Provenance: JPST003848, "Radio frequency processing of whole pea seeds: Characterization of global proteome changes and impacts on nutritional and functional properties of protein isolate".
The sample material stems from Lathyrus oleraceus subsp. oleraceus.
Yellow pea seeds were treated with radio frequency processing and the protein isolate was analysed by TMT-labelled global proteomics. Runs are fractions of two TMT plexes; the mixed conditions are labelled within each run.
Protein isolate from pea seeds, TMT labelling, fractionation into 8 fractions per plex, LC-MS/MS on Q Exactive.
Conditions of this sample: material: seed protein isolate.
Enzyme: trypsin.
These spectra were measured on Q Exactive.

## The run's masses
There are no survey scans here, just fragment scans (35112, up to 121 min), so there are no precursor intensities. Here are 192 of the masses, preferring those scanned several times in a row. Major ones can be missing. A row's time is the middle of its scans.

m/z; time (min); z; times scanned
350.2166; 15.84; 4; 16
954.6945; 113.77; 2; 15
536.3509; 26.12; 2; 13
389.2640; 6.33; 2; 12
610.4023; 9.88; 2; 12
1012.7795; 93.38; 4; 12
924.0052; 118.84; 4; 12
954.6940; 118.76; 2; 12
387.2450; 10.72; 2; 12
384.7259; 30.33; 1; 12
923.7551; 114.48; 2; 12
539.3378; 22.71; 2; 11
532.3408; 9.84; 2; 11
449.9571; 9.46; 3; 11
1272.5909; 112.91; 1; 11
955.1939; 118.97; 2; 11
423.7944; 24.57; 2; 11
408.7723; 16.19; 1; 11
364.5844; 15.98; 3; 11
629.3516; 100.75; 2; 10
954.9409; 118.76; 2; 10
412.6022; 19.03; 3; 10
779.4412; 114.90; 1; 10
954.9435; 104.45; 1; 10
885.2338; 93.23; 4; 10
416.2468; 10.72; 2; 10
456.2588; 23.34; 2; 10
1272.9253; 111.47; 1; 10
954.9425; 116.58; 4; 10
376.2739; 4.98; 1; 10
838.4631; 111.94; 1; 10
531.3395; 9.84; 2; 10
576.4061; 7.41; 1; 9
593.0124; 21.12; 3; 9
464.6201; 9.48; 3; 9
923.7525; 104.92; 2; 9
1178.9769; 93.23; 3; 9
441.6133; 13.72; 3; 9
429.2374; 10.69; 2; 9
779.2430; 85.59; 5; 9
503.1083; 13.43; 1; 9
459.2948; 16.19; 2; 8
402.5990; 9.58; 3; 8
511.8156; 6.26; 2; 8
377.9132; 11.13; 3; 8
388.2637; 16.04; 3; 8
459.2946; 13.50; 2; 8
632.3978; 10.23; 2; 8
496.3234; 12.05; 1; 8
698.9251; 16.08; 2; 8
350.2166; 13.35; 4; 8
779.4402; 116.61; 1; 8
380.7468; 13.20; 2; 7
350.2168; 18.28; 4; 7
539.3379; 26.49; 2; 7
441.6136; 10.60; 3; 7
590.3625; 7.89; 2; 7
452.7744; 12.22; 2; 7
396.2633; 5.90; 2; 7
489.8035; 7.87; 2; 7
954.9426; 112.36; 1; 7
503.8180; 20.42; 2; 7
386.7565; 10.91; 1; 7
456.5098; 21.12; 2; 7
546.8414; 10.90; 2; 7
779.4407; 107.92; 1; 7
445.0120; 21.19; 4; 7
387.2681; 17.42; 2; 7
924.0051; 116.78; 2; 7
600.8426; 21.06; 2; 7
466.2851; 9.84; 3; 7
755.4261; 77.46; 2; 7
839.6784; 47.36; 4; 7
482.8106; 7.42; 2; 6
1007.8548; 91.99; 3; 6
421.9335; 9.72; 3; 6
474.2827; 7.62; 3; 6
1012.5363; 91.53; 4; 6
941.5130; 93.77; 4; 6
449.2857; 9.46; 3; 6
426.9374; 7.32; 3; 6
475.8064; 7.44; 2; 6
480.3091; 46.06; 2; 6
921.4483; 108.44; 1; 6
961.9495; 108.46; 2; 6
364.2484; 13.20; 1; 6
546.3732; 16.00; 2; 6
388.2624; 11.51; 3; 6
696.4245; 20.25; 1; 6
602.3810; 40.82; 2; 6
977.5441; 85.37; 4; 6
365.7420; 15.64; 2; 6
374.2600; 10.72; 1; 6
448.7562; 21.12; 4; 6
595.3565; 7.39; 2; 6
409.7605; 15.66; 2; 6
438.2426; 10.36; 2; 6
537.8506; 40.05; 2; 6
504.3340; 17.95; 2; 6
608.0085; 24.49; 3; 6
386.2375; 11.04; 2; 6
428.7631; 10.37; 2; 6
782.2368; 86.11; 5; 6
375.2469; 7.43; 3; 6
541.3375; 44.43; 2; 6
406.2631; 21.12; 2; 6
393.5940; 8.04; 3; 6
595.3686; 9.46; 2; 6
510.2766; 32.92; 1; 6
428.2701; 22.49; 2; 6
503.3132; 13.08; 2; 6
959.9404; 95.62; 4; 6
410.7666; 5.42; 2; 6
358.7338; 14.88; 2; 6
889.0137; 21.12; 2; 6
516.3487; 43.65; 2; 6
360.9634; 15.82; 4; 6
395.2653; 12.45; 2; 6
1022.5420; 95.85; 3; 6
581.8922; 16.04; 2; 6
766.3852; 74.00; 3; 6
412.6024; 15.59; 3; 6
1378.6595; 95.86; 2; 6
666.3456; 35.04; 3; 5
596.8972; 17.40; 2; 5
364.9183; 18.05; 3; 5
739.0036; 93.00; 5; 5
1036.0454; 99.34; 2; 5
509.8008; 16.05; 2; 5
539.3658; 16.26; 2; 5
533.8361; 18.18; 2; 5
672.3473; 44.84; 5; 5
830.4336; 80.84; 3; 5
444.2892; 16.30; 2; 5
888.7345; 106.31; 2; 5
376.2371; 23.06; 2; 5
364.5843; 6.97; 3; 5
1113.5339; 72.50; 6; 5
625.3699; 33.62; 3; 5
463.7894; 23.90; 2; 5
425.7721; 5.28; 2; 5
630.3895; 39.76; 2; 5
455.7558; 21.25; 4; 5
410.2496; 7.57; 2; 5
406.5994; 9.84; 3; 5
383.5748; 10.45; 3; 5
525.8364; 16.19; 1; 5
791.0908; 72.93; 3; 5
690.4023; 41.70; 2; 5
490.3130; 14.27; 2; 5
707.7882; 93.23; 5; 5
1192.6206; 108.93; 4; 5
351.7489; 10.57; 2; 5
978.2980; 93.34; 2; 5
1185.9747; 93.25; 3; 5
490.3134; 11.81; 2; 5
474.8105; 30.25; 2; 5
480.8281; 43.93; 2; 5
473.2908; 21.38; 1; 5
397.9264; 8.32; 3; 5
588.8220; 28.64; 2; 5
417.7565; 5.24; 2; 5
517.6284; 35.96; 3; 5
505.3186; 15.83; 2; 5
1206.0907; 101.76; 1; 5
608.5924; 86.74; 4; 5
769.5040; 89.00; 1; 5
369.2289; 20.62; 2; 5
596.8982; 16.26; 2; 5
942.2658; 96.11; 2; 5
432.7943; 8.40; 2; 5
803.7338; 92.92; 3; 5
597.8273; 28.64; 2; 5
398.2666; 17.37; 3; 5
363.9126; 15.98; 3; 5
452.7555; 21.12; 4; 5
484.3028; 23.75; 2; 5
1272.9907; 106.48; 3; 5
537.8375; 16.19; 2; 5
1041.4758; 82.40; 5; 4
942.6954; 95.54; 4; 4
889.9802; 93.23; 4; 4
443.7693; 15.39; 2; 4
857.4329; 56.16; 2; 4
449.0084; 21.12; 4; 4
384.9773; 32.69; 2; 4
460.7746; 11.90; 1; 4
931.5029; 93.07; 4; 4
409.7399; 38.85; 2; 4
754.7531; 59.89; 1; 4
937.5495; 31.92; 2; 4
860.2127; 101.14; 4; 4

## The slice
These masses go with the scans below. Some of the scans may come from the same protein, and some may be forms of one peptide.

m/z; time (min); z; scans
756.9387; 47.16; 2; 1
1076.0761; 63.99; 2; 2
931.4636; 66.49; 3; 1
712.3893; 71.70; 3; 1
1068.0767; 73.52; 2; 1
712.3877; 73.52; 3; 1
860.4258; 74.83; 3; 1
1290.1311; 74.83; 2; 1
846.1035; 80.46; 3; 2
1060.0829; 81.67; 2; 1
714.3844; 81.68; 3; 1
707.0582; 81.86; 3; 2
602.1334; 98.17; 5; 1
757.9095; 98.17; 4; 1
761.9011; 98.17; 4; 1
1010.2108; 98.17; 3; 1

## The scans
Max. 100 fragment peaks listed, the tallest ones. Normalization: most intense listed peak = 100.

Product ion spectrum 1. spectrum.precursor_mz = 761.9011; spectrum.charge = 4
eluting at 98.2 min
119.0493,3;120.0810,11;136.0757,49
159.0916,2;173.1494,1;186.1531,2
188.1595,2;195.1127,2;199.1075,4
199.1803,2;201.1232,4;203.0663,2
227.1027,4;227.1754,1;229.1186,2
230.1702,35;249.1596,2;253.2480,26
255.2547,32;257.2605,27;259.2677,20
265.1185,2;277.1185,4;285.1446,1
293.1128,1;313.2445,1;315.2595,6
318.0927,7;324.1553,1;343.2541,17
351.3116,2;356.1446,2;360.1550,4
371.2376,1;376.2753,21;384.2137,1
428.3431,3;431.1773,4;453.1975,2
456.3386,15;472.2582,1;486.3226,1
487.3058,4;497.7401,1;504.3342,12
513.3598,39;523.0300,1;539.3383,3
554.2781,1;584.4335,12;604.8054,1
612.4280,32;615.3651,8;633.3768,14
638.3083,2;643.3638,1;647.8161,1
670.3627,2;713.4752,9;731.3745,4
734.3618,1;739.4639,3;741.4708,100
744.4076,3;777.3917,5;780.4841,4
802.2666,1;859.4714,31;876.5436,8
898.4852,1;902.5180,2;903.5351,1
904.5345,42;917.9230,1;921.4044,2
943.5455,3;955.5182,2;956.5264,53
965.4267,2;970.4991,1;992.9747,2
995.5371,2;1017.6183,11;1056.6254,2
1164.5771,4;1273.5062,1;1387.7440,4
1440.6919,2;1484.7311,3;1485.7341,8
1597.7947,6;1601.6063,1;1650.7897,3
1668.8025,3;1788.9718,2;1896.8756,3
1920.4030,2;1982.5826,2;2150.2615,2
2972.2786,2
Peak assignments: [(376.28, "y1 +K[+229.1629]"), (504.33, "y2 +Q"), (633.38, "y3 +E"), (497.74, "y6 2+ +PPE[+37.9469]"), (554.28, "y7 2+ +L"), (604.81, "y8 2+ +T"), (1597.79, "y11 +IFE"), (343.25, "b1 +[+229.1629]-L"), (456.34, "b2 +I"), (513.36, "b3 +G"), (612.43, "b4 +V"), (741.47, "b5 +E"), (904.53, "b6 +Y"), (1017.62, "b7 +I"), (486.32, "y2-H2O"), (487.31, "y2-NH3"), (615.37, "y3-H2O"), (1896.88, "y14-H2O"), (315.26, "a1"), (428.34, "a2"), (584.43, "a4"), (713.48, "a5"), (876.54, "a6"), (195.11, "int PP"), (199.18, "int II-CO"), (201.12, "int IS"), (203.07, "int SD"), (227.18, "int II"), (229.12, "int VE"), (265.12, "int EY-CO"), (277.12, "int FE"), (293.11, "int EY"), (318.09, "int SDD"), (431.18, "int ISDD"), (120.08, "immonium F"), (136.08, "immonium Y"), (230.17, "tag ion")]
Call: [+229.1629]-LIGVEYIISDDIFETLPPEEQK[+229.1629], carrying a calcium ion in place of two protons (+37.947 Da) at an undetermined site
Est. probability: 0.90
Source protein: Oil body-associated protein 2A (KIW84_015179, A0A9D5BQ22)

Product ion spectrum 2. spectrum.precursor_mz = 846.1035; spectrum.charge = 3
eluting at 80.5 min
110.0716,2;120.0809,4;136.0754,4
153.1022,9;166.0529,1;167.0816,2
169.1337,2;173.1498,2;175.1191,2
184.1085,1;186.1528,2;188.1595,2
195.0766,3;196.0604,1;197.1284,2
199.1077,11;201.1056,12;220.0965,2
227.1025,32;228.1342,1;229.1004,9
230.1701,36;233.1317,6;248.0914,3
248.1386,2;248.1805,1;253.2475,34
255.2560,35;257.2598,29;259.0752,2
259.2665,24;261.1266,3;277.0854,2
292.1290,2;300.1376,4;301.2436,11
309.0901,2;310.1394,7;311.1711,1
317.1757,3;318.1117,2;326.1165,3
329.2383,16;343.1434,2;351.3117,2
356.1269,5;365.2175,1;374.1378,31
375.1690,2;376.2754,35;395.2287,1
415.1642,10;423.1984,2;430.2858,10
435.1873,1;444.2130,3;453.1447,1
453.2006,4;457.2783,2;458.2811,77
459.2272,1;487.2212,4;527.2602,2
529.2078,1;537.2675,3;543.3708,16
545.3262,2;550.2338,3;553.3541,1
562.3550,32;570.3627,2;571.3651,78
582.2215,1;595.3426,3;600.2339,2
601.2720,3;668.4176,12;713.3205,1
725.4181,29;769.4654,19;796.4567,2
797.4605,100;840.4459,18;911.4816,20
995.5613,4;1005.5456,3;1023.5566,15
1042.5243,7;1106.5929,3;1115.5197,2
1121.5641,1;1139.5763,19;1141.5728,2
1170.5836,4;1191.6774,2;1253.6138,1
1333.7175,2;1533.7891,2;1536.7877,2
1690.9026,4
Peak assignments: [(376.28, "y1 +K[+229.1629]"), (562.36, "y2 +W"), (725.42, "y3 +Y"), (840.45, "y4 +D"), (911.48, "y5 +A"), (1042.52, "y6 +M"), (1139.58, "y7 +P"), (1253.61, "y8 +N"), (329.24, "b1 +[+229.1629]-V"), (458.28, "b2 +E"), (571.37, "b3 +I"), (668.42, "b4 +P"), (797.46, "b5 +E"), (1023.56, "b7 +PE"), (1170.58, "b8 +M[+15.9949]"), (545.33, "y2-NH3"), (1121.56, "y7-H2O"), (553.35, "b3-H2O"), (1005.55, "b7-H2O"), (1106.59, "b8-CH4SO"), (1333.72, "b10-CH4SO"), (301.24, "a1"), (430.29, "a2"), (543.37, "a3"), (769.47, "a5"), (995.56, "a7"), (199.11, "int PE-CO"), (201.11, "int PM-CO"), (227.10, "int PE"), (228.13, "int IN"), (229.10, "int PM"), (233.13, "int M[+15.9949]I-CO"), (259.08, "int EM[+15.9949]-H2O"), (261.13, "int M[+15.9949]I"), (277.09, "int EM[+15.9949]"), (300.14, "int PMA"), (318.11, "int MAD"), (343.14, "int NPM"), (356.13, "int PEM[+15.9949]-H2O"), (374.14, "int PEM[+15.9949]"), (375.17, "int M[+15.9949]IN"), (415.16, "int PMAD"), (453.20, "int PEPE"), (487.22, "int PEM[+15.9949]I"), (600.23, "int PEPEM[+15.9949]"), (713.32, "int PEPEM[+15.9949]I"), (136.08, "immonium Y"), (230.17, "tag ion")]
Call: [+229.1629]-VEIPEPEM[+15.9949]INPMADYWK[+229.1629]
Est. probability: 0.99
Source protein: Oil body-associated protein 2A (KIW84_015179, A0A9D5BQ22)

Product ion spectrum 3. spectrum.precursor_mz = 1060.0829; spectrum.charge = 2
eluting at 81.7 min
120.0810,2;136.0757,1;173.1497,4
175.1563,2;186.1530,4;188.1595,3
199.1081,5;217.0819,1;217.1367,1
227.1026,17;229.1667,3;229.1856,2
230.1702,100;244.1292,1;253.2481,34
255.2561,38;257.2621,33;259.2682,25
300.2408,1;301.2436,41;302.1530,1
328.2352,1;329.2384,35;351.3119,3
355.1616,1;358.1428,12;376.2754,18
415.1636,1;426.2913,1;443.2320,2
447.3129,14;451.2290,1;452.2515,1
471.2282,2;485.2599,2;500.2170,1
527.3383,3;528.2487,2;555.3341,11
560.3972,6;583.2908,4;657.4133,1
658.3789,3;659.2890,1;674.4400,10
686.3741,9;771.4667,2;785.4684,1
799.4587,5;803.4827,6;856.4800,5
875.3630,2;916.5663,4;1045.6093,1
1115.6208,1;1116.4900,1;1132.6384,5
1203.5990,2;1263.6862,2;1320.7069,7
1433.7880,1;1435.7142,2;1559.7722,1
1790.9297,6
Peak assignments: [(376.28, "y1 +K[+229.1629]"), (447.31, "y2 +A"), (560.40, "y3 +L"), (674.44, "y4 +N"), (803.48, "y5 +E"), (916.57, "y6 +L"), (1045.61, "y7 +E"), (1132.64, "y8 +S"), (1263.69, "y9 +M"), (1320.71, "y10 +G"), (1433.79, "y11 +I"), (1790.93, "y14 +PEM"), (329.24, "b1 +[+229.1629]-V"), (426.29, "b2 +P"), (555.33, "b3 +E"), (686.37, "b4 +M"), (799.46, "b5 +I"), (856.48, "b6 +G"), (1203.60, "b9 +MSE"), (1559.77, "b12 +LEN"), (657.41, "y4-NH3"), (785.47, "y5-H2O"), (1115.62, "y8-NH3"), (301.24, "a1"), (527.34, "a3"), (658.38, "a4"), (771.47, "a5"), (302.15, "int MIG"), (358.14, "int PEM"), (471.23, "int PEMI"), (528.25, "int PEMIG"), (659.29, "int PEMIGM"), (230.17, "tag ion")]
Call: [+229.1629]-VPEMIGMSELENLAK[+229.1629]
Est. probability: 0.99
Source protein: Oil body-associated protein 2A (KIW84_015179, A0A9D5BQ22)

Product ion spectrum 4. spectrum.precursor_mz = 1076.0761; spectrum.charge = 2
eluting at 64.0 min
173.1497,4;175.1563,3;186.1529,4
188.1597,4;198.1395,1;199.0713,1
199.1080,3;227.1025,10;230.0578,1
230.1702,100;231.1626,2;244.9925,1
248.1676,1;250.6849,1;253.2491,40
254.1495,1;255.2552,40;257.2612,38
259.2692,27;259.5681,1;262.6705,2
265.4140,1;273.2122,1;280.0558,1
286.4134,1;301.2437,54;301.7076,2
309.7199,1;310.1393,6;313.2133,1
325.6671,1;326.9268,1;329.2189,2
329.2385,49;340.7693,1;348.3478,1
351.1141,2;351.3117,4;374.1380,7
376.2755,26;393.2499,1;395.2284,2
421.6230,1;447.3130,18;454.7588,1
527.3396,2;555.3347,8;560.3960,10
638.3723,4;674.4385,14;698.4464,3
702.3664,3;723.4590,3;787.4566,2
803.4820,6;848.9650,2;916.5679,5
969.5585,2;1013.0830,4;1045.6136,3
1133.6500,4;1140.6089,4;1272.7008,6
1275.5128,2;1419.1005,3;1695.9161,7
Against scan 3, this peptide measures about 31.99 Da heavier. Recurring here: scan 3's b3, y1, y2, y3, y4, y5, y6 and y7.
Peak assignments: [(376.28, "y1 +K[+229.1629]"), (447.31, "y2 +A"), (560.40, "y3 +L"), (674.44, "y4 +N"), (803.48, "y5 +E"), (916.57, "y6 +L"), (1045.61, "y7 +E"), (329.24, "b1 +[+229.1629]-V"), (555.33, "b3 +PE"), (702.37, "b4 +M[+15.9949]"), (1272.70, "y10-CH4SO"), (638.37, "b4-CH4SO"), (301.24, "a1"), (527.34, "a3"), (374.14, "int PEM[+15.9949]"), (230.17, "tag ion")]
Call: [+229.1629]-VPEM[+15.9949]IGM[+15.9949]SELENLAK[+229.1629]
Est. probability: 0.99
Source protein: Oil body-associated protein 2A (KIW84_015179, A0A9D5BQ22)

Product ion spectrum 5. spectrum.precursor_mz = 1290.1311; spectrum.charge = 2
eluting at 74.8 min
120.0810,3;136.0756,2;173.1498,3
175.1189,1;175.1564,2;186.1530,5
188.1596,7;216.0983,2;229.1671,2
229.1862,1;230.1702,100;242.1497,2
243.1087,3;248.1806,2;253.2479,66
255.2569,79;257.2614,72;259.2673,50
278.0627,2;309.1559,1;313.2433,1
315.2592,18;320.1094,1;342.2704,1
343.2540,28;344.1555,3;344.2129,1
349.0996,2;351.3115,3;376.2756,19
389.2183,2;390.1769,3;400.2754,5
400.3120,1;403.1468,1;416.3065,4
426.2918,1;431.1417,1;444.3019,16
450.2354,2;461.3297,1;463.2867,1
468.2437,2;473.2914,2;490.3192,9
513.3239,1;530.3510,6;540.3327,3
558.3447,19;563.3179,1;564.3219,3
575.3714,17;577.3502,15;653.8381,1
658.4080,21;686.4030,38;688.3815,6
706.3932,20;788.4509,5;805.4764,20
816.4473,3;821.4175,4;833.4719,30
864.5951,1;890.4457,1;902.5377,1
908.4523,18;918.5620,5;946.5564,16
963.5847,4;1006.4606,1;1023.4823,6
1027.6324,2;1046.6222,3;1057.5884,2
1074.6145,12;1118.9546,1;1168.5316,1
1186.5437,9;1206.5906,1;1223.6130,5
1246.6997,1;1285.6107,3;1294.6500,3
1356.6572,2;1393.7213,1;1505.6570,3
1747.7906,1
Peak assignments: [(376.28, "y1 +K[+229.1629]"), (490.32, "y2 +N"), (577.35, "y3 +S"), (706.39, "y4 +E"), (821.42, "y5 +D"), (908.45, "y6 +S"), (1023.48, "y7 +D"), (1186.54, "y8 +Y"), (1285.61, "y9 +V"), (1356.66, "y10 +A"), (1505.66, "y11 +C[+45.9877]"), (343.25, "b1 +[+229.1629]-L"), (444.30, "b2 +T"), (558.34, "b3 +N"), (686.40, "b4 +Q"), (833.47, "b5 +F"), (946.56, "b6 +L"), (1074.61, "b7 +Q"), (1223.61, "b8 +C[+45.9877]"), (1294.65, "b9 +A"), (1393.72, "b10 +V"), (473.29, "y2-NH3"), (688.38, "y4-H2O"), (890.45, "y6-H2O"), (1006.46, "y7-NH3"), (1168.53, "y8-H2O"), (426.29, "b2-H2O"), (540.33, "b3-H2O"), (816.45, "b5-NH3"), (1057.59, "b7-NH3"), (1206.59, "b8-NH3"), (315.26, "a1"), (416.31, "a2"), (530.35, "a3"), (658.41, "a4"), (805.48, "a5"), (918.56, "a6"), (1046.62, "a7"), (320.11, "int C[+45.9877]AV"), (344.16, "int TNQ"), (349.10, "int QC[+45.9877]A"), (389.22, "int QFL"), (390.18, "int NQF"), (120.08, "immonium F"), (136.08, "immonium Y"), (230.17, "tag ion")]
Call: [+229.1629]-LTNQFLQC[+45.9877]AVYDSDESNK[+229.1629]
Est. probability: 0.90
Source protein: Oil body-associated protein 2A (KIW84_015179, A0A9D5BQ22)

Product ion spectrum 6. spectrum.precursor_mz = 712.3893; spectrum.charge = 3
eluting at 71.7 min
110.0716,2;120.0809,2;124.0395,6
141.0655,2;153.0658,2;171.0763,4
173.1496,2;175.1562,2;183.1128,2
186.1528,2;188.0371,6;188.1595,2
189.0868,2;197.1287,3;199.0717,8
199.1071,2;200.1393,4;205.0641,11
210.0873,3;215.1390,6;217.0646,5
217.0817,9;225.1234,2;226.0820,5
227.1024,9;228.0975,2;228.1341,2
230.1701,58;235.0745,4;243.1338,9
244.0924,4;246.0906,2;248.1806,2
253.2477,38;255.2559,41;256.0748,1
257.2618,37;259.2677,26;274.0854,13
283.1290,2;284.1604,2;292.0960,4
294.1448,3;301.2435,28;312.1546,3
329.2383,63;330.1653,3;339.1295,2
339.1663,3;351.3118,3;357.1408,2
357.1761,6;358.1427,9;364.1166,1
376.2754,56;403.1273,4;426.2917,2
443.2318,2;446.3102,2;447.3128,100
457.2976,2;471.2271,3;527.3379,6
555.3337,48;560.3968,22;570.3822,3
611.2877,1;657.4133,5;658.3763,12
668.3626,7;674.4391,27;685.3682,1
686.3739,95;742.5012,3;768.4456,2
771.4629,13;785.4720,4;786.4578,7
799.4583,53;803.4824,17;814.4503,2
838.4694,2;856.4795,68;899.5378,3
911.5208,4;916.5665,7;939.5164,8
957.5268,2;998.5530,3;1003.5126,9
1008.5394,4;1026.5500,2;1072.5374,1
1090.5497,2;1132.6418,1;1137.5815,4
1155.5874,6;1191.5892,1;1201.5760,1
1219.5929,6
Compared with scan 4, the neutral mass is about 15.99 Da lighter. Recurring here: scan 4's b1, b3, y1, y2, y3, y4, y5 and y6. Shifted by that mass: that scan's b4 to 686.37.
Peak assignments: [(376.28, "y1 +K[+229.1629]"), (447.31, "y2 +A"), (560.40, "y3 +L"), (674.44, "y4 +N"), (803.48, "y5 +E"), (916.57, "y6 +L"), (1132.64, "y8 +SE"), (329.24, "b1 +[+229.1629]-V"), (426.29, "b2 +P"), (555.33, "b3 +E"), (686.37, "b4 +M"), (799.46, "b5 +I"), (856.48, "b6 +G"), (1003.51, "b7 +M[+15.9949]"), (1090.55, "b8 +S"), (1219.59, "b9 +E"), (657.41, "y4-NH3"), (785.47, "y5-H2O"), (786.46, "y5-NH3"), (899.54, "y6-NH3"), (668.36, "b4-H2O"), (838.47, "b6-H2O"), (939.52, "b7-CH4SO"), (1026.55, "b8-CH4SO"), (1072.54, "b8-H2O"), (1155.59, "b9-CH4SO"), (1201.58, "b9-H2O"), (301.24, "a1"), (527.34, "a3"), (658.38, "a4"), (771.46, "a5"), (1191.59, "a9"), (189.09, "int SE-CO"), (199.07, "int SE-H2O"), (199.11, "int PE-CO"), (200.14, "int NL-CO"), (205.06, "int GM[+15.9949]"), (215.14, "int EL-CO"), (217.06, "int M[+15.9949]S-H2O"), (217.08, "int SE"), (225.12, "int EL-H2O"), (226.08, "int EN-H2O"), (227.10, "int PE"), (228.13, "int NL"), (235.07, "int M[+15.9949]S"), (243.13, "int EL"), (244.09, "int EN"), (274.09, "int GM[+15.9949]S-H2O"), (292.10, "int GM[+15.9949]S"), (312.15, "int SEL-H2O"), (330.17, "int SEL"), (339.17, "int LEN-H2O"), (357.18, "int LEN"), (358.14, "int PEM"), (364.12, "int M[+15.9949]SE"), (471.23, "int PEMI"), (230.17, "tag ion")]
Call: [+229.1629]-VPEMIGM[+15.9949]SELENLAK[+229.1629]
Est. probability: 0.99
Source protein: Oil body-associated protein 2A (KIW84_015179, A0A9D5BQ22)

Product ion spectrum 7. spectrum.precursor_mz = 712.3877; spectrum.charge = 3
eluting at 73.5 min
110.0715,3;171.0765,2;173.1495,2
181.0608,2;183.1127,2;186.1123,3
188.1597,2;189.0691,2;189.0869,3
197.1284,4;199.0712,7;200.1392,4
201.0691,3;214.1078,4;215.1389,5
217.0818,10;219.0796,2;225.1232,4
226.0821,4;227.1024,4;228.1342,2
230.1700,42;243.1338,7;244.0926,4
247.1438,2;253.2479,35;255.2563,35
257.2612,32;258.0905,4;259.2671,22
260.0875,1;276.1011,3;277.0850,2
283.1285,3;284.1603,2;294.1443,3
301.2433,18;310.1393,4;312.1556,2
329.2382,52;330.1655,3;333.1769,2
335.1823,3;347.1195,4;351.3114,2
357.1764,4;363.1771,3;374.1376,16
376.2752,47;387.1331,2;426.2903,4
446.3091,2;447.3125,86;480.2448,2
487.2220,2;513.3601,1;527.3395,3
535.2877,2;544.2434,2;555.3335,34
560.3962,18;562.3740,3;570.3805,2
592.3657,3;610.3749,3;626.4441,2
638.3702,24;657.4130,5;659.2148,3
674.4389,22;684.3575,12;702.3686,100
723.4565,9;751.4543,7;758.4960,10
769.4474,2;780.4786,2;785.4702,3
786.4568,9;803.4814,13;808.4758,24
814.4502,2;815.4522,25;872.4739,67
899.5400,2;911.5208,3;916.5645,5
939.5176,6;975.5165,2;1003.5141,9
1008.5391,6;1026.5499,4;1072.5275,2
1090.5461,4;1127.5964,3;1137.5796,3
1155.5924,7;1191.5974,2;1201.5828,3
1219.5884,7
The same precursor as scan 6, but 2 min later. A modification may sit on another residue here, which would move the fragments between the two sites. The peaks in common include that scan's b8, b9, y1, y2, y3, y4, y5 and y6.
Peak assignments: [(376.28, "y1 +K[+229.1629]"), (447.31, "y2 +A"), (560.40, "y3 +L"), (674.44, "y4 +N"), (803.48, "y5 +E"), (916.56, "y6 +L"), (329.24, "b1 +[+229.1629]-V"), (426.29, "b2 +P"), (555.33, "b3 +E"), (702.37, "b4 +M[+15.9949]"), (815.45, "b5 +I"), (872.47, "b6 +G"), (1003.51, "b7 +M"), (1090.55, "b8 +S"), (1219.59, "b9 +E"), (657.41, "y4-NH3"), (785.47, "y5-H2O"), (786.46, "y5-NH3"), (899.54, "y6-NH3"), (638.37, "b4-CH4SO"), (684.36, "b4-H2O"), (751.45, "b5-CH4SO"), (808.48, "b6-CH4SO"), (939.52, "b7-CH4SO"), (1026.55, "b8-CH4SO"), (1072.53, "b8-H2O"), (1155.59, "b9-CH4SO"), (1201.58, "b9-H2O"), (301.24, "a1"), (527.34, "a3"), (975.52, "a7"), (1191.60, "a9"), (189.07, "int GM"), (189.09, "int SE-CO"), (199.07, "int SE-H2O"), (200.14, "int NL-CO"), (201.07, "int MS-H2O"), (215.14, "int EL-CO"), (217.08, "int SE"), (219.08, "int MS"), (225.12, "int EL-H2O"), (226.08, "int EN-H2O"), (227.10, "int PE"), (228.13, "int NL"), (243.13, "int EL"), (244.09, "int EN"), (258.09, "int GMS-H2O"), (276.10, "int GMS"), (277.09, "int EM[+15.9949]"), (312.16, "int SEL-H2O"), (330.17, "int SEL"), (357.18, "int LEN"), (374.14, "int PEM[+15.9949]"), (487.22, "int PEM[+15.9949]I"), (544.24, "int PEM[+15.9949]IG"), (230.17, "tag ion")]
Call: [+229.1629]-VPEM[+15.9949]IGMSELENLAK[+229.1629]
Est. probability: 0.99
Source protein: Oil body-associated protein 2A (KIW84_015179, A0A9D5BQ22)

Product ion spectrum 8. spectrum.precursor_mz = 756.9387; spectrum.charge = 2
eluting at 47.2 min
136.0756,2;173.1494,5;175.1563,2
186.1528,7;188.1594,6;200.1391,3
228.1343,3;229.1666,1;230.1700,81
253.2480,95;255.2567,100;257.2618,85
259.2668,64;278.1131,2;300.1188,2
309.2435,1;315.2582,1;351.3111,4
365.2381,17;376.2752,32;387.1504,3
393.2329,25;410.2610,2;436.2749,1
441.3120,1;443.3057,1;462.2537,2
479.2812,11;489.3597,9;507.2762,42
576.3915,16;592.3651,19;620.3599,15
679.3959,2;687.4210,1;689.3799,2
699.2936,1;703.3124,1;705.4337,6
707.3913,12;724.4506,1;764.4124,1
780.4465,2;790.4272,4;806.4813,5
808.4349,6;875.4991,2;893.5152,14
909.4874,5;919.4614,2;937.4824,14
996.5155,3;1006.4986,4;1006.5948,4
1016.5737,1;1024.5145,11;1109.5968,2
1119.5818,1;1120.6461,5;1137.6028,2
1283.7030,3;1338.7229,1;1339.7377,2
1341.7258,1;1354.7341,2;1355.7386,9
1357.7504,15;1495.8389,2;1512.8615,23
Peak assignments: [(376.28, "y1 +K[+229.1629]"), (489.36, "y2 +I"), (576.39, "y3 +S"), (705.43, "y4 +E"), (806.48, "y5 +T"), (893.52, "y6 +S"), (1006.59, "y7 +I"), (1120.65, "y8 +N"), (393.23, "b1 +[+229.1629]-Y"), (507.28, "b2 +N"), (620.36, "b3 +I"), (707.39, "b4 +S"), (808.43, "b5 +T"), (937.48, "b6 +E"), (1024.51, "b7 +S"), (1137.60, "b8 +I"), (687.42, "y4-H2O"), (875.50, "y6-H2O"), (689.38, "b4-H2O"), (790.43, "b5-H2O"), (1006.50, "b7-H2O"), (1119.58, "b8-H2O"), (365.24, "a1"), (479.28, "a2"), (592.37, "a3"), (679.40, "a4"), (780.45, "a5"), (909.49, "a6"), (996.52, "a7"), (1109.60, "a8"), (1512.86, "precursor"), (136.08, "immonium Y"), (230.17, "tag ion")]
Call: [+229.1629]-YNISTESIK[+229.1629]
Est. probability: 0.99
Source protein: Oil body-associated protein 2A (KIW84_015179, A0A9D5BQ22)

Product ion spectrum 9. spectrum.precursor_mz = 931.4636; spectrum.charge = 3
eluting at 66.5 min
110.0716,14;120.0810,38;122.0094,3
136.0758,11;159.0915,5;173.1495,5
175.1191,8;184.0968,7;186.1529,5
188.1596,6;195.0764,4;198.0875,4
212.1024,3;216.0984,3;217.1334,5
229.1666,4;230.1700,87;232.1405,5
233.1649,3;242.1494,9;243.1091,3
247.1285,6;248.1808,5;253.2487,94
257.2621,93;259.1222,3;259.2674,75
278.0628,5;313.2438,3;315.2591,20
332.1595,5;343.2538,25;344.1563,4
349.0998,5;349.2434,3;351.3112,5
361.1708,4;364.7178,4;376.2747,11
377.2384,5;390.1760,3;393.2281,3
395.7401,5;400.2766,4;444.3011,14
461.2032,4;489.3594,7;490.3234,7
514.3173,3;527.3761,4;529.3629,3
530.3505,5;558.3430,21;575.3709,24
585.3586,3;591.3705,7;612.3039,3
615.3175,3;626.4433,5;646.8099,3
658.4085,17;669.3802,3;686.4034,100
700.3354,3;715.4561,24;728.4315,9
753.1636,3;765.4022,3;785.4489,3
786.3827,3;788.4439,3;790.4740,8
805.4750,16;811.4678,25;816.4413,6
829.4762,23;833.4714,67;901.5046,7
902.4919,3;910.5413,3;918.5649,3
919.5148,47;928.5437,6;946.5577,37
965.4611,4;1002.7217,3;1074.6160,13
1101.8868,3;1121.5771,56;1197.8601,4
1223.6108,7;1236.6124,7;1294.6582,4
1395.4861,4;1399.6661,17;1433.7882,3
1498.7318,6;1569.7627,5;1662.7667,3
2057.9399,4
Relative to scan 5, the neutral mass is about 213.12 Da heavier. Shared peaks include that scan's b2, b3, b4, b5, b6, b7, b8 and b9. Moved by the same mass: scan 5's y3 to 790.47 (y5 here), y4 to 919.51 (y6 here), y6 to 1121.58 (y8 here), y7 to 1236.61 (y9 here), y8 to 1399.67 (y10 here).
Peak assignments: [(175.12, "y1 +R"), (232.14, "y2 +G"), (790.47, "y5 +SNK[+229.1629]"), (395.74, "y5 2+"), (919.51, "y6 +E"), (1121.58, "y8 +SD"), (1236.61, "y9 +D"), (1399.67, "y10 +Y"), (700.34, "y10 2+"), (1498.73, "y11 +V"), (1569.76, "y12 +A"), (343.25, "b1 +[+229.1629]-L"), (444.30, "b2 +T"), (558.34, "b3 +N"), (686.40, "b4 +Q"), (833.47, "b5 +F"), (946.56, "b6 +L"), (1074.62, "b7 +Q"), (1223.61, "b8 +C[+45.9877]"), (1294.66, "b9 +A"), (901.50, "y6-H2O"), (902.49, "y6-NH3"), (669.38, "b4-NH3"), (816.44, "b5-NH3"), (928.54, "b6-H2O"), (315.26, "a1"), (530.35, "a3"), (658.41, "a4"), (805.48, "a5"), (918.56, "a6"), (198.09, "int TN-H2O"), (216.10, "int TN"), (242.15, "int LQ"), (243.11, "int NQ"), (278.06, "int QC[+45.9877]"), (344.16, "int TNQ"), (349.10, "int QC[+45.9877]A"), (390.18, "int NQF"), (120.08, "immonium F"), (136.08, "immonium Y"), (230.17, "tag ion")]
Call: [+229.1629]-LTNQFLQC[+45.9877]AVYDSDESNK[+229.1629]GR
Est. probability: 0.90
Source protein: Oil body-associated protein 2A (KIW84_015179, A0A9D5BQ22)

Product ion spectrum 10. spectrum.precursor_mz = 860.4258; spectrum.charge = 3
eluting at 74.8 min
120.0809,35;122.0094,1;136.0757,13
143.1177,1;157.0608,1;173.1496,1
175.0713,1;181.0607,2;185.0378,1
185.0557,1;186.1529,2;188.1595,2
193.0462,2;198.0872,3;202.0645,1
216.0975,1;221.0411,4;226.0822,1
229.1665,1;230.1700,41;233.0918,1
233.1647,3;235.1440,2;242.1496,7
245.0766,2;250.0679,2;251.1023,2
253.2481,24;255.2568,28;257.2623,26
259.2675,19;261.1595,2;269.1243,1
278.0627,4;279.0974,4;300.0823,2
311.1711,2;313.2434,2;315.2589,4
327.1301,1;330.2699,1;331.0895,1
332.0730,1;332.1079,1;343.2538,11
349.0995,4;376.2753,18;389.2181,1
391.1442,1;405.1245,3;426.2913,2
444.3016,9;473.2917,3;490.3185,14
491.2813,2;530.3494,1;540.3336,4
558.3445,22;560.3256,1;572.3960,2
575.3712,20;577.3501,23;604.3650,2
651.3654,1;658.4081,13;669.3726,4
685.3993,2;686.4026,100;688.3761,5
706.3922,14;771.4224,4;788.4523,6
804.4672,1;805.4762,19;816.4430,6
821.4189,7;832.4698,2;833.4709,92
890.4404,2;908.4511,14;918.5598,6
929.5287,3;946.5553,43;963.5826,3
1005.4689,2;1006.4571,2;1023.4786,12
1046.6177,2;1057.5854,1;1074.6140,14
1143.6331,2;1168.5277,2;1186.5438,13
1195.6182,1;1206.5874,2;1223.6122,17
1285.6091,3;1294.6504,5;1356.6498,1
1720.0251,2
The same neutral mass as scan 5, in a different charge state and at about the same time. The peaks in common include scan 5's y3, y4, y5, y6, y7, y8, y9 and y10.
Peak assignments: [(376.28, "y1 +K[+229.1629]"), (490.32, "y2 +N"), (577.35, "y3 +S"), (706.39, "y4 +E"), (821.42, "y5 +D"), (908.45, "y6 +S"), (1023.48, "y7 +D"), (1186.54, "y8 +Y"), (1285.61, "y9 +V"), (1356.65, "y10 +A"), (343.25, "b1 +[+229.1629]-L"), (444.30, "b2 +T"), (558.34, "b3 +N"), (686.40, "b4 +Q"), (833.47, "b5 +F"), (946.56, "b6 +L"), (1074.61, "b7 +Q"), (1223.61, "b8 +C[+45.9877]"), (1294.65, "b9 +A"), (473.29, "y2-NH3"), (560.33, "y3-NH3"), (688.38, "y4-H2O"), (890.44, "y6-H2O"), (1005.47, "y7-H2O"), (1006.46, "y7-NH3"), (1168.53, "y8-H2O"), (426.29, "b2-H2O"), (540.33, "b3-H2O"), (669.37, "b4-NH3"), (816.44, "b5-NH3"), (929.53, "b6-NH3"), (1057.59, "b7-NH3"), (1206.59, "b8-NH3"), (315.26, "a1"), (530.35, "a3"), (658.41, "a4"), (805.48, "a5"), (918.56, "a6"), (1046.62, "a7"), (1195.62, "a8"), (193.05, "int C[+45.9877]A-CO"), (198.09, "int TN-H2O"), (216.10, "int TN"), (221.04, "int C[+45.9877]A"), (233.16, "int FL-CO"), (242.15, "int LQ"), (245.08, "int DE"), (250.07, "int QC[+45.9877]-CO"), (251.10, "int YD-CO"), (261.16, "int FL"), (278.06, "int QC[+45.9877]"), (279.10, "int YD"), (332.11, "int SDE"), (349.10, "int QC[+45.9877]A"), (389.22, "int QFL"), (391.14, "int LQC[+45.9877]"), (120.08, "immonium F"), (136.08, "immonium Y"), (230.17, "tag ion")]
Call: [+229.1629]-LTNQFLQC[+45.9877]AVYDSDESNK[+229.1629]
Est. probability: 0.90
Source protein: Oil body-associated protein 2A (KIW84_015179, A0A9D5BQ22)

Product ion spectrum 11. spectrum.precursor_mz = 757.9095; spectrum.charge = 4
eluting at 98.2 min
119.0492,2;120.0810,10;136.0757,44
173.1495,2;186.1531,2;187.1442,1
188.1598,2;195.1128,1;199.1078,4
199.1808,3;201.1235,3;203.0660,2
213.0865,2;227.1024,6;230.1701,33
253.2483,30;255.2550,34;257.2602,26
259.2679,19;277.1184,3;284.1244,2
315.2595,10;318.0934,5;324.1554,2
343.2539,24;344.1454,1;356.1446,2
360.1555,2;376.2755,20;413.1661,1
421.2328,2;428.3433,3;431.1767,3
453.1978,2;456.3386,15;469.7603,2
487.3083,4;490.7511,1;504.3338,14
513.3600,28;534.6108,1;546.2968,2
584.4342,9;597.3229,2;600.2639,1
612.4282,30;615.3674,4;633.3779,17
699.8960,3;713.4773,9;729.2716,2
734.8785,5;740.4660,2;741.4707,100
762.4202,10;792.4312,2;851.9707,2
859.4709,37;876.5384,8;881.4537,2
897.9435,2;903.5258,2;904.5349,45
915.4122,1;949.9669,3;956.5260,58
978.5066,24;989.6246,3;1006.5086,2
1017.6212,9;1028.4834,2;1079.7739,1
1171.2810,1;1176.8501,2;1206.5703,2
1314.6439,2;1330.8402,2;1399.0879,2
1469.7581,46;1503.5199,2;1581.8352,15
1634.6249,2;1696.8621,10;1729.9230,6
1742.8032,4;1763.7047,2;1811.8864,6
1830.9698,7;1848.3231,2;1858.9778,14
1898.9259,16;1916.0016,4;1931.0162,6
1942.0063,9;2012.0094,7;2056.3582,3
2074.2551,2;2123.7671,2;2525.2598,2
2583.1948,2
Against scan 1, the neutral mass is about 15.97 Da lighter. The peaks in common include scan 1's b3, b4, b5, b6, b7, y1, y2 and y3.
Peak assignments: [(376.28, "y1 +K[+229.1629]"), (504.33, "y2 +Q"), (633.38, "y3 +E"), (762.42, "y4 +E"), (859.47, "y5 +P"), (956.53, "y6 +P"), (1696.86, "y12"), (1811.89, "y13 +D"), (1898.93, "y14 +S"), (949.97, "y14 2+"), (2012.01, "y15 +I"), (1006.51, "y15 2+"), (343.25, "b1 +[+229.1629]-L"), (456.34, "b2 +I"), (513.36, "b3 +G"), (612.43, "b4 +V"), (741.47, "b5 +E"), (904.53, "b6 +Y"), (1017.62, "b7 +I"), (1469.76, "b11"), (1729.92, "b13 +IF"), (1858.98, "b14 +E"), (487.31, "y2-NH3"), (615.37, "y3-H2O"), (421.23, "y5-H2O 2+"), (469.76, "y6-H2O 2+"), (1942.01, "b15-H2O"), (315.26, "a1"), (428.34, "a2"), (584.43, "a4"), (713.48, "a5"), (876.54, "a6"), (989.62, "a7"), (1830.97, "a14"), (195.11, "int PP"), (199.11, "int PE-CO"), (201.12, "int IS"), (203.07, "int SD"), (227.10, "int PE"), (277.12, "int FE"), (324.16, "int PPE"), (356.14, "int PEE"), (453.20, "int PPEE"), (120.08, "immonium F"), (136.08, "immonium Y"), (230.17, "tag ion")]
Call: [+229.1629]-LIGVEYIISDDIFETLPPEEQK[+229.1629], carrying a sodium ion in place of a proton (+21.982 Da) at an undetermined site
Est. probability: 0.90
Source protein: Oil body-associated protein 2A (KIW84_015179, A0A9D5BQ22)

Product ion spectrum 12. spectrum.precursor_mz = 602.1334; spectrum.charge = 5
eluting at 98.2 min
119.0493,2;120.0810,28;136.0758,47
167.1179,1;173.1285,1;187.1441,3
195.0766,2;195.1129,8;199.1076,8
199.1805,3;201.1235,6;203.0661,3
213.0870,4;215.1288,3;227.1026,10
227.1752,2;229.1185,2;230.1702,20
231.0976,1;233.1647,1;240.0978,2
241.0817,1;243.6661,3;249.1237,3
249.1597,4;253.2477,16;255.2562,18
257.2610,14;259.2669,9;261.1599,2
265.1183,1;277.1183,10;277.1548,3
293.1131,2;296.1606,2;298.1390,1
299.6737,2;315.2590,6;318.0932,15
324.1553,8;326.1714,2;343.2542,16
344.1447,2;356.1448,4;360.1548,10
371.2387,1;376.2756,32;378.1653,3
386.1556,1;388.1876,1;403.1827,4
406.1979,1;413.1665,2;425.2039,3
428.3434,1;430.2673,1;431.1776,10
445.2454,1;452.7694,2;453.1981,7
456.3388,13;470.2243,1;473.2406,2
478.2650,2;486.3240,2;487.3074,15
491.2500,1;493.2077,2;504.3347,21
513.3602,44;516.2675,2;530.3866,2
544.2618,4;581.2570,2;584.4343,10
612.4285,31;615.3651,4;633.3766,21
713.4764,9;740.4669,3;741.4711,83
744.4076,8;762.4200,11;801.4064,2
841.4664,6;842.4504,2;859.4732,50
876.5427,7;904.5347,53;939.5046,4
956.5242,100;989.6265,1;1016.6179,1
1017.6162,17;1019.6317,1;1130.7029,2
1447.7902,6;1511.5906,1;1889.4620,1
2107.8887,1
Relative to scan 11, the neutral mass is about 21.98 Da lighter. Recurring here: that scan's b6, b7, y1, y2, y3, y4, y5 and y6. Shifted by that mass: scan 11's b11 to 1447.79.
Peak assignments: [(376.28, "y1 +K[+229.1629]"), (504.33, "y2 +Q"), (633.38, "y3 +E"), (762.42, "y4 +E"), (859.47, "y5 +P"), (956.52, "y6 +P"), (343.25, "b1 +[+229.1629]-L"), (456.34, "b2 +I"), (513.36, "b3 +G"), (612.43, "b4 +V"), (741.47, "b5 +E"), (904.53, "b6 +Y"), (1017.62, "b7 +I"), (1130.70, "b8 +I"), (1447.79, "b11 +SDD"), (486.32, "y2-H2O"), (487.31, "y2-NH3"), (615.37, "y3-H2O"), (744.41, "y4-H2O"), (841.47, "y5-H2O"), (842.45, "y5-NH3"), (939.50, "y6-NH3"), (315.26, "a1"), (428.34, "a2"), (584.43, "a4"), (713.48, "a5"), (876.54, "a6"), (989.63, "a7"), (167.12, "int PP-CO"), (173.13, "int IS-CO"), (195.11, "int PP"), (199.11, "int PE-CO"), (199.18, "int II-CO"), (201.12, "int IS"), (203.07, "int SD"), (213.09, "int ET-H2O"), (227.10, "int PE"), (227.18, "int II"), (229.12, "int VE"), (231.10, "int ET"), (233.16, "int IF-CO"), (249.12, "int FE-CO"), (249.16, "int YI-CO"), (261.16, "int IF"), (265.12, "int EY-CO"), (277.12, "int FE"), (277.15, "int YI"), (293.11, "int EY"), (318.09, "int SDD"), (324.16, "int PPE"), (344.14, "int DDI"), (356.14, "int PEE"), (360.15, "int FET-H2O"), (378.17, "int FET"), (388.19, "int EYI-H2O"), (406.20, "int EYI"), (431.18, "int ISDD"), (453.20, "int PPEE"), (491.25, "int IFET"), (581.26, "int PPEEQ"), (120.08, "immonium F"), (136.08, "immonium Y"), (230.17, "tag ion")]
Call: [+229.1629]-LIGVEYIISDDIFETLPPEEQK[+229.1629]
Est. probability: 0.99
Source protein: Oil body-associated protein 2A (KIW84_015179, A0A9D5BQ22)

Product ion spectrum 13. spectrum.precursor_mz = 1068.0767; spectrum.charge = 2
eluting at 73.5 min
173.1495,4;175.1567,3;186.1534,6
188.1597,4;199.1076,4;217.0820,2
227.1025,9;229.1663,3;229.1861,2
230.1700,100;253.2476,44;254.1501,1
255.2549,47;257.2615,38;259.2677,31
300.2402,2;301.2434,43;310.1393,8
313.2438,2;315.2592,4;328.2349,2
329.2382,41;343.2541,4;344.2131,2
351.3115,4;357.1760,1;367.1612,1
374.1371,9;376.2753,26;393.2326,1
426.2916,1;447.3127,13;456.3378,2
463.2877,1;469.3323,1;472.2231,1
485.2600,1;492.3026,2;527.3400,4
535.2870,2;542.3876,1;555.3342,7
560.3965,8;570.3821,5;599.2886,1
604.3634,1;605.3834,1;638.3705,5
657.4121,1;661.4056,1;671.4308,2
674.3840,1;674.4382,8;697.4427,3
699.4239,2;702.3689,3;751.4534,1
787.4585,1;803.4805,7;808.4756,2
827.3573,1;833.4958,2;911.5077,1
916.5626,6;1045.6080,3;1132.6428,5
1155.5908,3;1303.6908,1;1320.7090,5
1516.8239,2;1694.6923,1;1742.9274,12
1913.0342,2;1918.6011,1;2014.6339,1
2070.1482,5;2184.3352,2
The same neutral mass as scan 7, at another charge and at about the same time. Recurring here: scan 7's b3, b4, y1, y2, y3, y4, y5 and y6.
Peak assignments: [(376.28, "y1 +K[+229.1629]"), (447.31, "y2 +A"), (560.40, "y3 +L"), (674.44, "y4 +N"), (803.48, "y5 +E"), (916.56, "y6 +L"), (1045.61, "y7 +E"), (1132.64, "y8 +S"), (1320.71, "y10 +GM"), (329.24, "b1 +[+229.1629]-V"), (426.29, "b2 +P"), (555.33, "b3 +E"), (702.37, "b4 +M[+15.9949]"), (542.39, "y3-H2O"), (657.41, "y4-NH3"), (1516.82, "y12-CH4SO"), (1742.93, "y14-CH4SO"), (638.37, "b4-CH4SO"), (751.45, "b5-CH4SO"), (808.48, "b6-CH4SO"), (1155.59, "b9-CH4SO"), (301.24, "a1"), (527.34, "a3"), (357.18, "int LEN"), (374.14, "int PEM[+15.9949]"), (230.17, "tag ion")]
Call: [+229.1629]-VPEM[+15.9949]IGMSELENLAK[+229.1629]
Est. probability: 0.99
Source protein: Oil body-associated protein 2A (KIW84_015179, A0A9D5BQ22)

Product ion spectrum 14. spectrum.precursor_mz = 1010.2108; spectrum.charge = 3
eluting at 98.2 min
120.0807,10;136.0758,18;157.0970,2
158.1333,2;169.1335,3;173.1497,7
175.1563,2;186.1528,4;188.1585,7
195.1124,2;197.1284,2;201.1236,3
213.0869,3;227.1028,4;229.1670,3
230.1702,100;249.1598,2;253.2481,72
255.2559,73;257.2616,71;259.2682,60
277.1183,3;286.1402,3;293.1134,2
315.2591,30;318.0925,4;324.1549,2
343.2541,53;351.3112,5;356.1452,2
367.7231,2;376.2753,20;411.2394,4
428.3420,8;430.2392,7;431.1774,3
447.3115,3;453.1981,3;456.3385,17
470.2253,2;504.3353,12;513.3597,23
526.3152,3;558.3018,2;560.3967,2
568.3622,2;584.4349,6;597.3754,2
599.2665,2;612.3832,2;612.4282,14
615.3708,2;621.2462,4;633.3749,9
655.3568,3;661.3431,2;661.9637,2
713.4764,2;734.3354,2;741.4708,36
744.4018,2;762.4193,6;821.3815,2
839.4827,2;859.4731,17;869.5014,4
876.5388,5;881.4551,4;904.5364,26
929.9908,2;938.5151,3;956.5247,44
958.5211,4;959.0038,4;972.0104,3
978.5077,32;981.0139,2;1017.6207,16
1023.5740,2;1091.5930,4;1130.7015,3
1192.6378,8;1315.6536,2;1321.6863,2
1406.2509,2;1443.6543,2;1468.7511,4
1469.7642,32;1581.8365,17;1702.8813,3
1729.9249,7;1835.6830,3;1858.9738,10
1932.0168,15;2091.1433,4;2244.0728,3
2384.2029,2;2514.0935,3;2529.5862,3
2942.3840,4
Same neutral mass as scan 11, in a different charge state and at about the same time. A modification may sit on another residue here, which would move the fragments between the two sites. Recurring here: that scan's b7, b14, y1, y2, y3, y4, y5 and y6.
Peak assignments: [(376.28, "y1 +K[+229.1629]"), (504.34, "y2 +Q"), (633.37, "y3 +E"), (762.42, "y4 +E"), (859.47, "y5 +P"), (430.24, "y5 2+"), (956.52, "y6 +P"), (1321.69, "y9 +E[+21.9819]TL"), (661.34, "y9 2+"), (1468.75, "y10 +F"), (1581.84, "y11 +I"), (343.25, "b1 +[+229.1629]-L"), (456.34, "b2 +I"), (513.36, "b3 +G"), (612.43, "b4 +V"), (741.47, "b5 +E"), (904.54, "b6 +Y"), (1017.62, "b7 +I"), (1130.70, "b8 +I"), (1858.97, "b14"), (615.37, "y3-H2O"), (744.40, "y4-H2O"), (938.52, "y6-H2O"), (315.26, "a1"), (428.34, "a2"), (584.43, "a4"), (713.48, "a5"), (876.54, "a6"), (286.14, "int GVE"), (318.09, "int SDD"), (324.15, "int PPE"), (356.15, "int PEE"), (431.18, "int ISDD"), (453.20, "int PPEE"), (120.08, "immonium F"), (136.08, "immonium Y"), (230.17, "tag ion")]
Call: [+229.1629]-LIGVEYIISDDIFETLPPEEQK[+229.1629], carrying a sodium ion in place of a proton (+21.982 Da) at an undetermined site
Est. probability: 0.90
Source protein: Oil body-associated protein 2A (KIW84_015179, A0A9D5BQ22)

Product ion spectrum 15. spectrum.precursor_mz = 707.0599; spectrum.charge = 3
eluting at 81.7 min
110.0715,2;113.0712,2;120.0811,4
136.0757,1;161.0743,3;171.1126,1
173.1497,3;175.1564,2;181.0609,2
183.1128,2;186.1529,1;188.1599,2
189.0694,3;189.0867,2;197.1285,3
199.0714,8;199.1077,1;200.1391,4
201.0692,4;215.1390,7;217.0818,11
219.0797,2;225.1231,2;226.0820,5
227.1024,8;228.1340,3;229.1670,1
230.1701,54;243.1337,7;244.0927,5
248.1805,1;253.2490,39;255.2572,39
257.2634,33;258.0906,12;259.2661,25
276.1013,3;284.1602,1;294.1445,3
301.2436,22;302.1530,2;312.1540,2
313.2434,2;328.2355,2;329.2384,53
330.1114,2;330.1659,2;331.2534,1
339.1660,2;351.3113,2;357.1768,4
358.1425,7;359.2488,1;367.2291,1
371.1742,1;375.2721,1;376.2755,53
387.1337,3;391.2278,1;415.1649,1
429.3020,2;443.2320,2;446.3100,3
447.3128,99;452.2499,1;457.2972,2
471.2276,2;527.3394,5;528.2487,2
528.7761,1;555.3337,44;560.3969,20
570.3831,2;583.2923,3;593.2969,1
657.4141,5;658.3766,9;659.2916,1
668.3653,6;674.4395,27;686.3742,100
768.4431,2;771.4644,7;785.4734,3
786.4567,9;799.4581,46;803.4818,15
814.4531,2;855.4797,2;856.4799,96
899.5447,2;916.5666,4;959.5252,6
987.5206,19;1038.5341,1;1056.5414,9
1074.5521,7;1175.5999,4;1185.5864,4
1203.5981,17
The same neutral mass as scan 3, at another charge and at about the same time. The peaks in common include scan 3's b6, b9, y1, y2, y3, y4, y5 and y6.
Peak assignments: [(376.28, "y1 +K[+229.1629]"), (447.31, "y2 +A"), (560.40, "y3 +L"), (674.44, "y4 +N"), (803.48, "y5 +E"), (916.57, "y6 +L"), (329.24, "b1 +[+229.1629]-V"), (555.33, "b3 +PE"), (686.37, "b4 +M"), (799.46, "b5 +I"), (856.48, "b6 +G"), (987.52, "b7 +M"), (1074.55, "b8 +S"), (1203.60, "b9 +E"), (359.25, "y1-NH3"), (429.30, "y2-H2O"), (657.41, "y4-NH3"), (785.47, "y5-H2O"), (786.46, "y5-NH3"), (899.54, "y6-NH3"), (668.37, "b4-H2O"), (1056.54, "b8-H2O"), (1185.59, "b9-H2O"), (301.24, "a1"), (527.34, "a3"), (658.38, "a4"), (771.46, "a5"), (959.53, "a7"), (1175.60, "a9"), (161.07, "int GM-CO"), (171.11, "int IG"), (189.07, "int GM"), (189.09, "int SE-CO"), (199.07, "int SE-H2O"), (199.11, "int PE-CO"), (200.14, "int NL-CO"), (201.07, "int MS-H2O"), (215.14, "int EL-CO"), (217.08, "int SE"), (219.08, "int MS"), (225.12, "int EL-H2O"), (226.08, "int EN-H2O"), (227.10, "int PE"), (228.13, "int NL"), (243.13, "int EL"), (244.09, "int EN"), (258.09, "int GMS-H2O"), (276.10, "int GMS"), (302.15, "int MIG"), (312.15, "int SEL-H2O"), (330.17, "int SEL"), (339.17, "int LEN-H2O"), (357.18, "int LEN"), (358.14, "int PEM"), (471.23, "int PEMI"), (528.25, "int PEMIG"), (659.29, "int PEMIGM"), (230.17, "tag ion")]
Call: [+229.1629]-VPEMIGMSELENLAK[+229.1629]
Est. probability: 0.99
Source protein: Oil body-associated protein 2A (KIW84_015179, A0A9D5BQ22)

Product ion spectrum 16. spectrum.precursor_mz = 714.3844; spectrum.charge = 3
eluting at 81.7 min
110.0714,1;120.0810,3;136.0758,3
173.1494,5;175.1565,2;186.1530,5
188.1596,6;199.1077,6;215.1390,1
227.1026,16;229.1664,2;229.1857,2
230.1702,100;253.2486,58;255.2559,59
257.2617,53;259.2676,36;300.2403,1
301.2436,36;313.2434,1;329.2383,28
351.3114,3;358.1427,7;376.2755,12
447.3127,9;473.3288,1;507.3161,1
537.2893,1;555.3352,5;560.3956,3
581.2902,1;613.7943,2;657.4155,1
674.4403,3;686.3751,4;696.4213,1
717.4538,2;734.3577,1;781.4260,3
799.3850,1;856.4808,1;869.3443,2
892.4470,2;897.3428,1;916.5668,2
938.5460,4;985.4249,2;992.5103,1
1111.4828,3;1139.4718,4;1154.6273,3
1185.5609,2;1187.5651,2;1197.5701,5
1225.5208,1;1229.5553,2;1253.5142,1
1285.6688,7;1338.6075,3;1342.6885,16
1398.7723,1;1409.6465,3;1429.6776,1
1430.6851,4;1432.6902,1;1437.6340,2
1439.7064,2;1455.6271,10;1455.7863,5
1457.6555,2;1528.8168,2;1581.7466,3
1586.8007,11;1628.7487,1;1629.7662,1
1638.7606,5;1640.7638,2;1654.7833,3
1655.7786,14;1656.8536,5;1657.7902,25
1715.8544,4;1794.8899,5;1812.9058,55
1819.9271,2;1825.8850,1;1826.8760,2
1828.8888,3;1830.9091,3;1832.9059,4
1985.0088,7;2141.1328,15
Compared with scan 15, the neutral mass is about 21.97 Da heavier. Recurring here: scan 15's b3, b4, b6, y1, y2, y3, y4 and y6.
Peak assignments: [(376.28, "y1 +K[+229.1629]"), (447.31, "y2 +A"), (560.40, "y3 +L"), (674.44, "y4 +N"), (916.57, "y6 +LE"), (1154.63, "y8 +SE[+21.9819]"), (1285.67, "y9 +M"), (1342.69, "y10 +G"), (1586.80, "y12 +MI"), (1715.85, "y13 +E"), (1812.91, "y14 +P"), (329.24, "b1 +[+229.1629]-V"), (555.34, "b3 +PE"), (686.38, "b4 +M"), (856.48, "b6 +IG"), (1581.75, "b12"), (657.42, "y4-NH3"), (1794.89, "y14-H2O"), (301.24, "a1"), (2141.13, "precursor"), (358.14, "int PEM"), (230.17, "tag ion")]
Call: [+229.1629]-VPEMIGMSELENLAK[+229.1629] with a sodium ion in place of a proton (+21.982 Da) (unlocalised)
Est. probability: 0.90
Source protein: Oil body-associated protein 2A (KIW84_015179, A0A9D5BQ22)

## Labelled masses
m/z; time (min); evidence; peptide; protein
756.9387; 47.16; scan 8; [+229.1629]-YNISTESIK[+229.1629]; Oil body-associated protein 2A (A0A9D5BQ22)
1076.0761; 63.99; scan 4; [+229.1629]-VPEM[+15.9949]IGM[+15.9949]SELENLAK[+229.1629]; Oil body-associated protein 2A (A0A9D5BQ22)
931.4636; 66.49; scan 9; [+229.1629]-LTNQFLQC[+45.9877]AVYDSDESNK[+229.1629]GR; Oil body-associated protein 2A (A0A9D5BQ22)
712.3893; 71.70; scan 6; [+229.1629]-VPEMIGM[+15.9949]SELENLAK[+229.1629]; Oil body-associated protein 2A (A0A9D5BQ22)
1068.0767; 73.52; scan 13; [+229.1629]-VPEM[+15.9949]IGMSELENLAK[+229.1629]; Oil body-associated protein 2A (A0A9D5BQ22)
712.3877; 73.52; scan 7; [+229.1629]-VPEM[+15.9949]IGMSELENLAK[+229.1629]; Oil body-associated protein 2A (A0A9D5BQ22)
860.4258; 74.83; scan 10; [+229.1629]-LTNQFLQC[+45.9877]AVYDSDESNK[+229.1629]; Oil body-associated protein 2A (A0A9D5BQ22)
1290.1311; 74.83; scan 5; [+229.1629]-LTNQFLQC[+45.9877]AVYDSDESNK[+229.1629]; Oil body-associated protein 2A (A0A9D5BQ22)
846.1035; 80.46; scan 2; [+229.1629]-VEIPEPEM[+15.9949]INPMADYWK[+229.1629]; Oil body-associated protein 2A (A0A9D5BQ22)
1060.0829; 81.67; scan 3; [+229.1629]-VPEMIGMSELENLAK[+229.1629]; Oil body-associated protein 2A (A0A9D5BQ22)
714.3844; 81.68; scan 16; [+229.1629]-VPEMIGMSELENLAK[+229.1629] with a sodium ion in place of a proton (+21.982 Da) (unlocalised); Oil body-associated protein 2A (A0A9D5BQ22)
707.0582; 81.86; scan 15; [+229.1629]-VPEMIGMSELENLAK[+229.1629]; Oil body-associated protein 2A (A0A9D5BQ22)
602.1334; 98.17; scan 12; [+229.1629]-LIGVEYIISDDIFETLPPEEQK[+229.1629]; Oil body-associated protein 2A (A0A9D5BQ22)
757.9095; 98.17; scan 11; [+229.1629]-LIGVEYIISDDIFETLPPEEQK[+229.1629] with a sodium ion in place of a proton (+21.982 Da); the site is not settled; Oil body-associated protein 2A (A0A9D5BQ22)
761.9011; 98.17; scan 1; [+229.1629]-LIGVEYIISDDIFETLPPEEQK[+229.1629] with a calcium ion in place of two protons (+37.947 Da); the site is not settled; Oil body-associated protein 2A (A0A9D5BQ22)
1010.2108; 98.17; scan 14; [+229.1629]-LIGVEYIISDDIFETLPPEEQK[+229.1629] + a sodium ion in place of a proton (+21.982 Da) (site open); Oil body-associated protein 2A (A0A9D5BQ22)

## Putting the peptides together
- Scans 1, 2, 3, 4, 5, 6, 7, 8, 9, 10, 11, 12, 13, 14, 15 and 16: 6 peptides of Oil body-associated protein 2A (KIW84_015179, A0A9D5BQ22). These scans cover residues 74-115, 134-148, 196-204 and 208-224 of its 246 residues.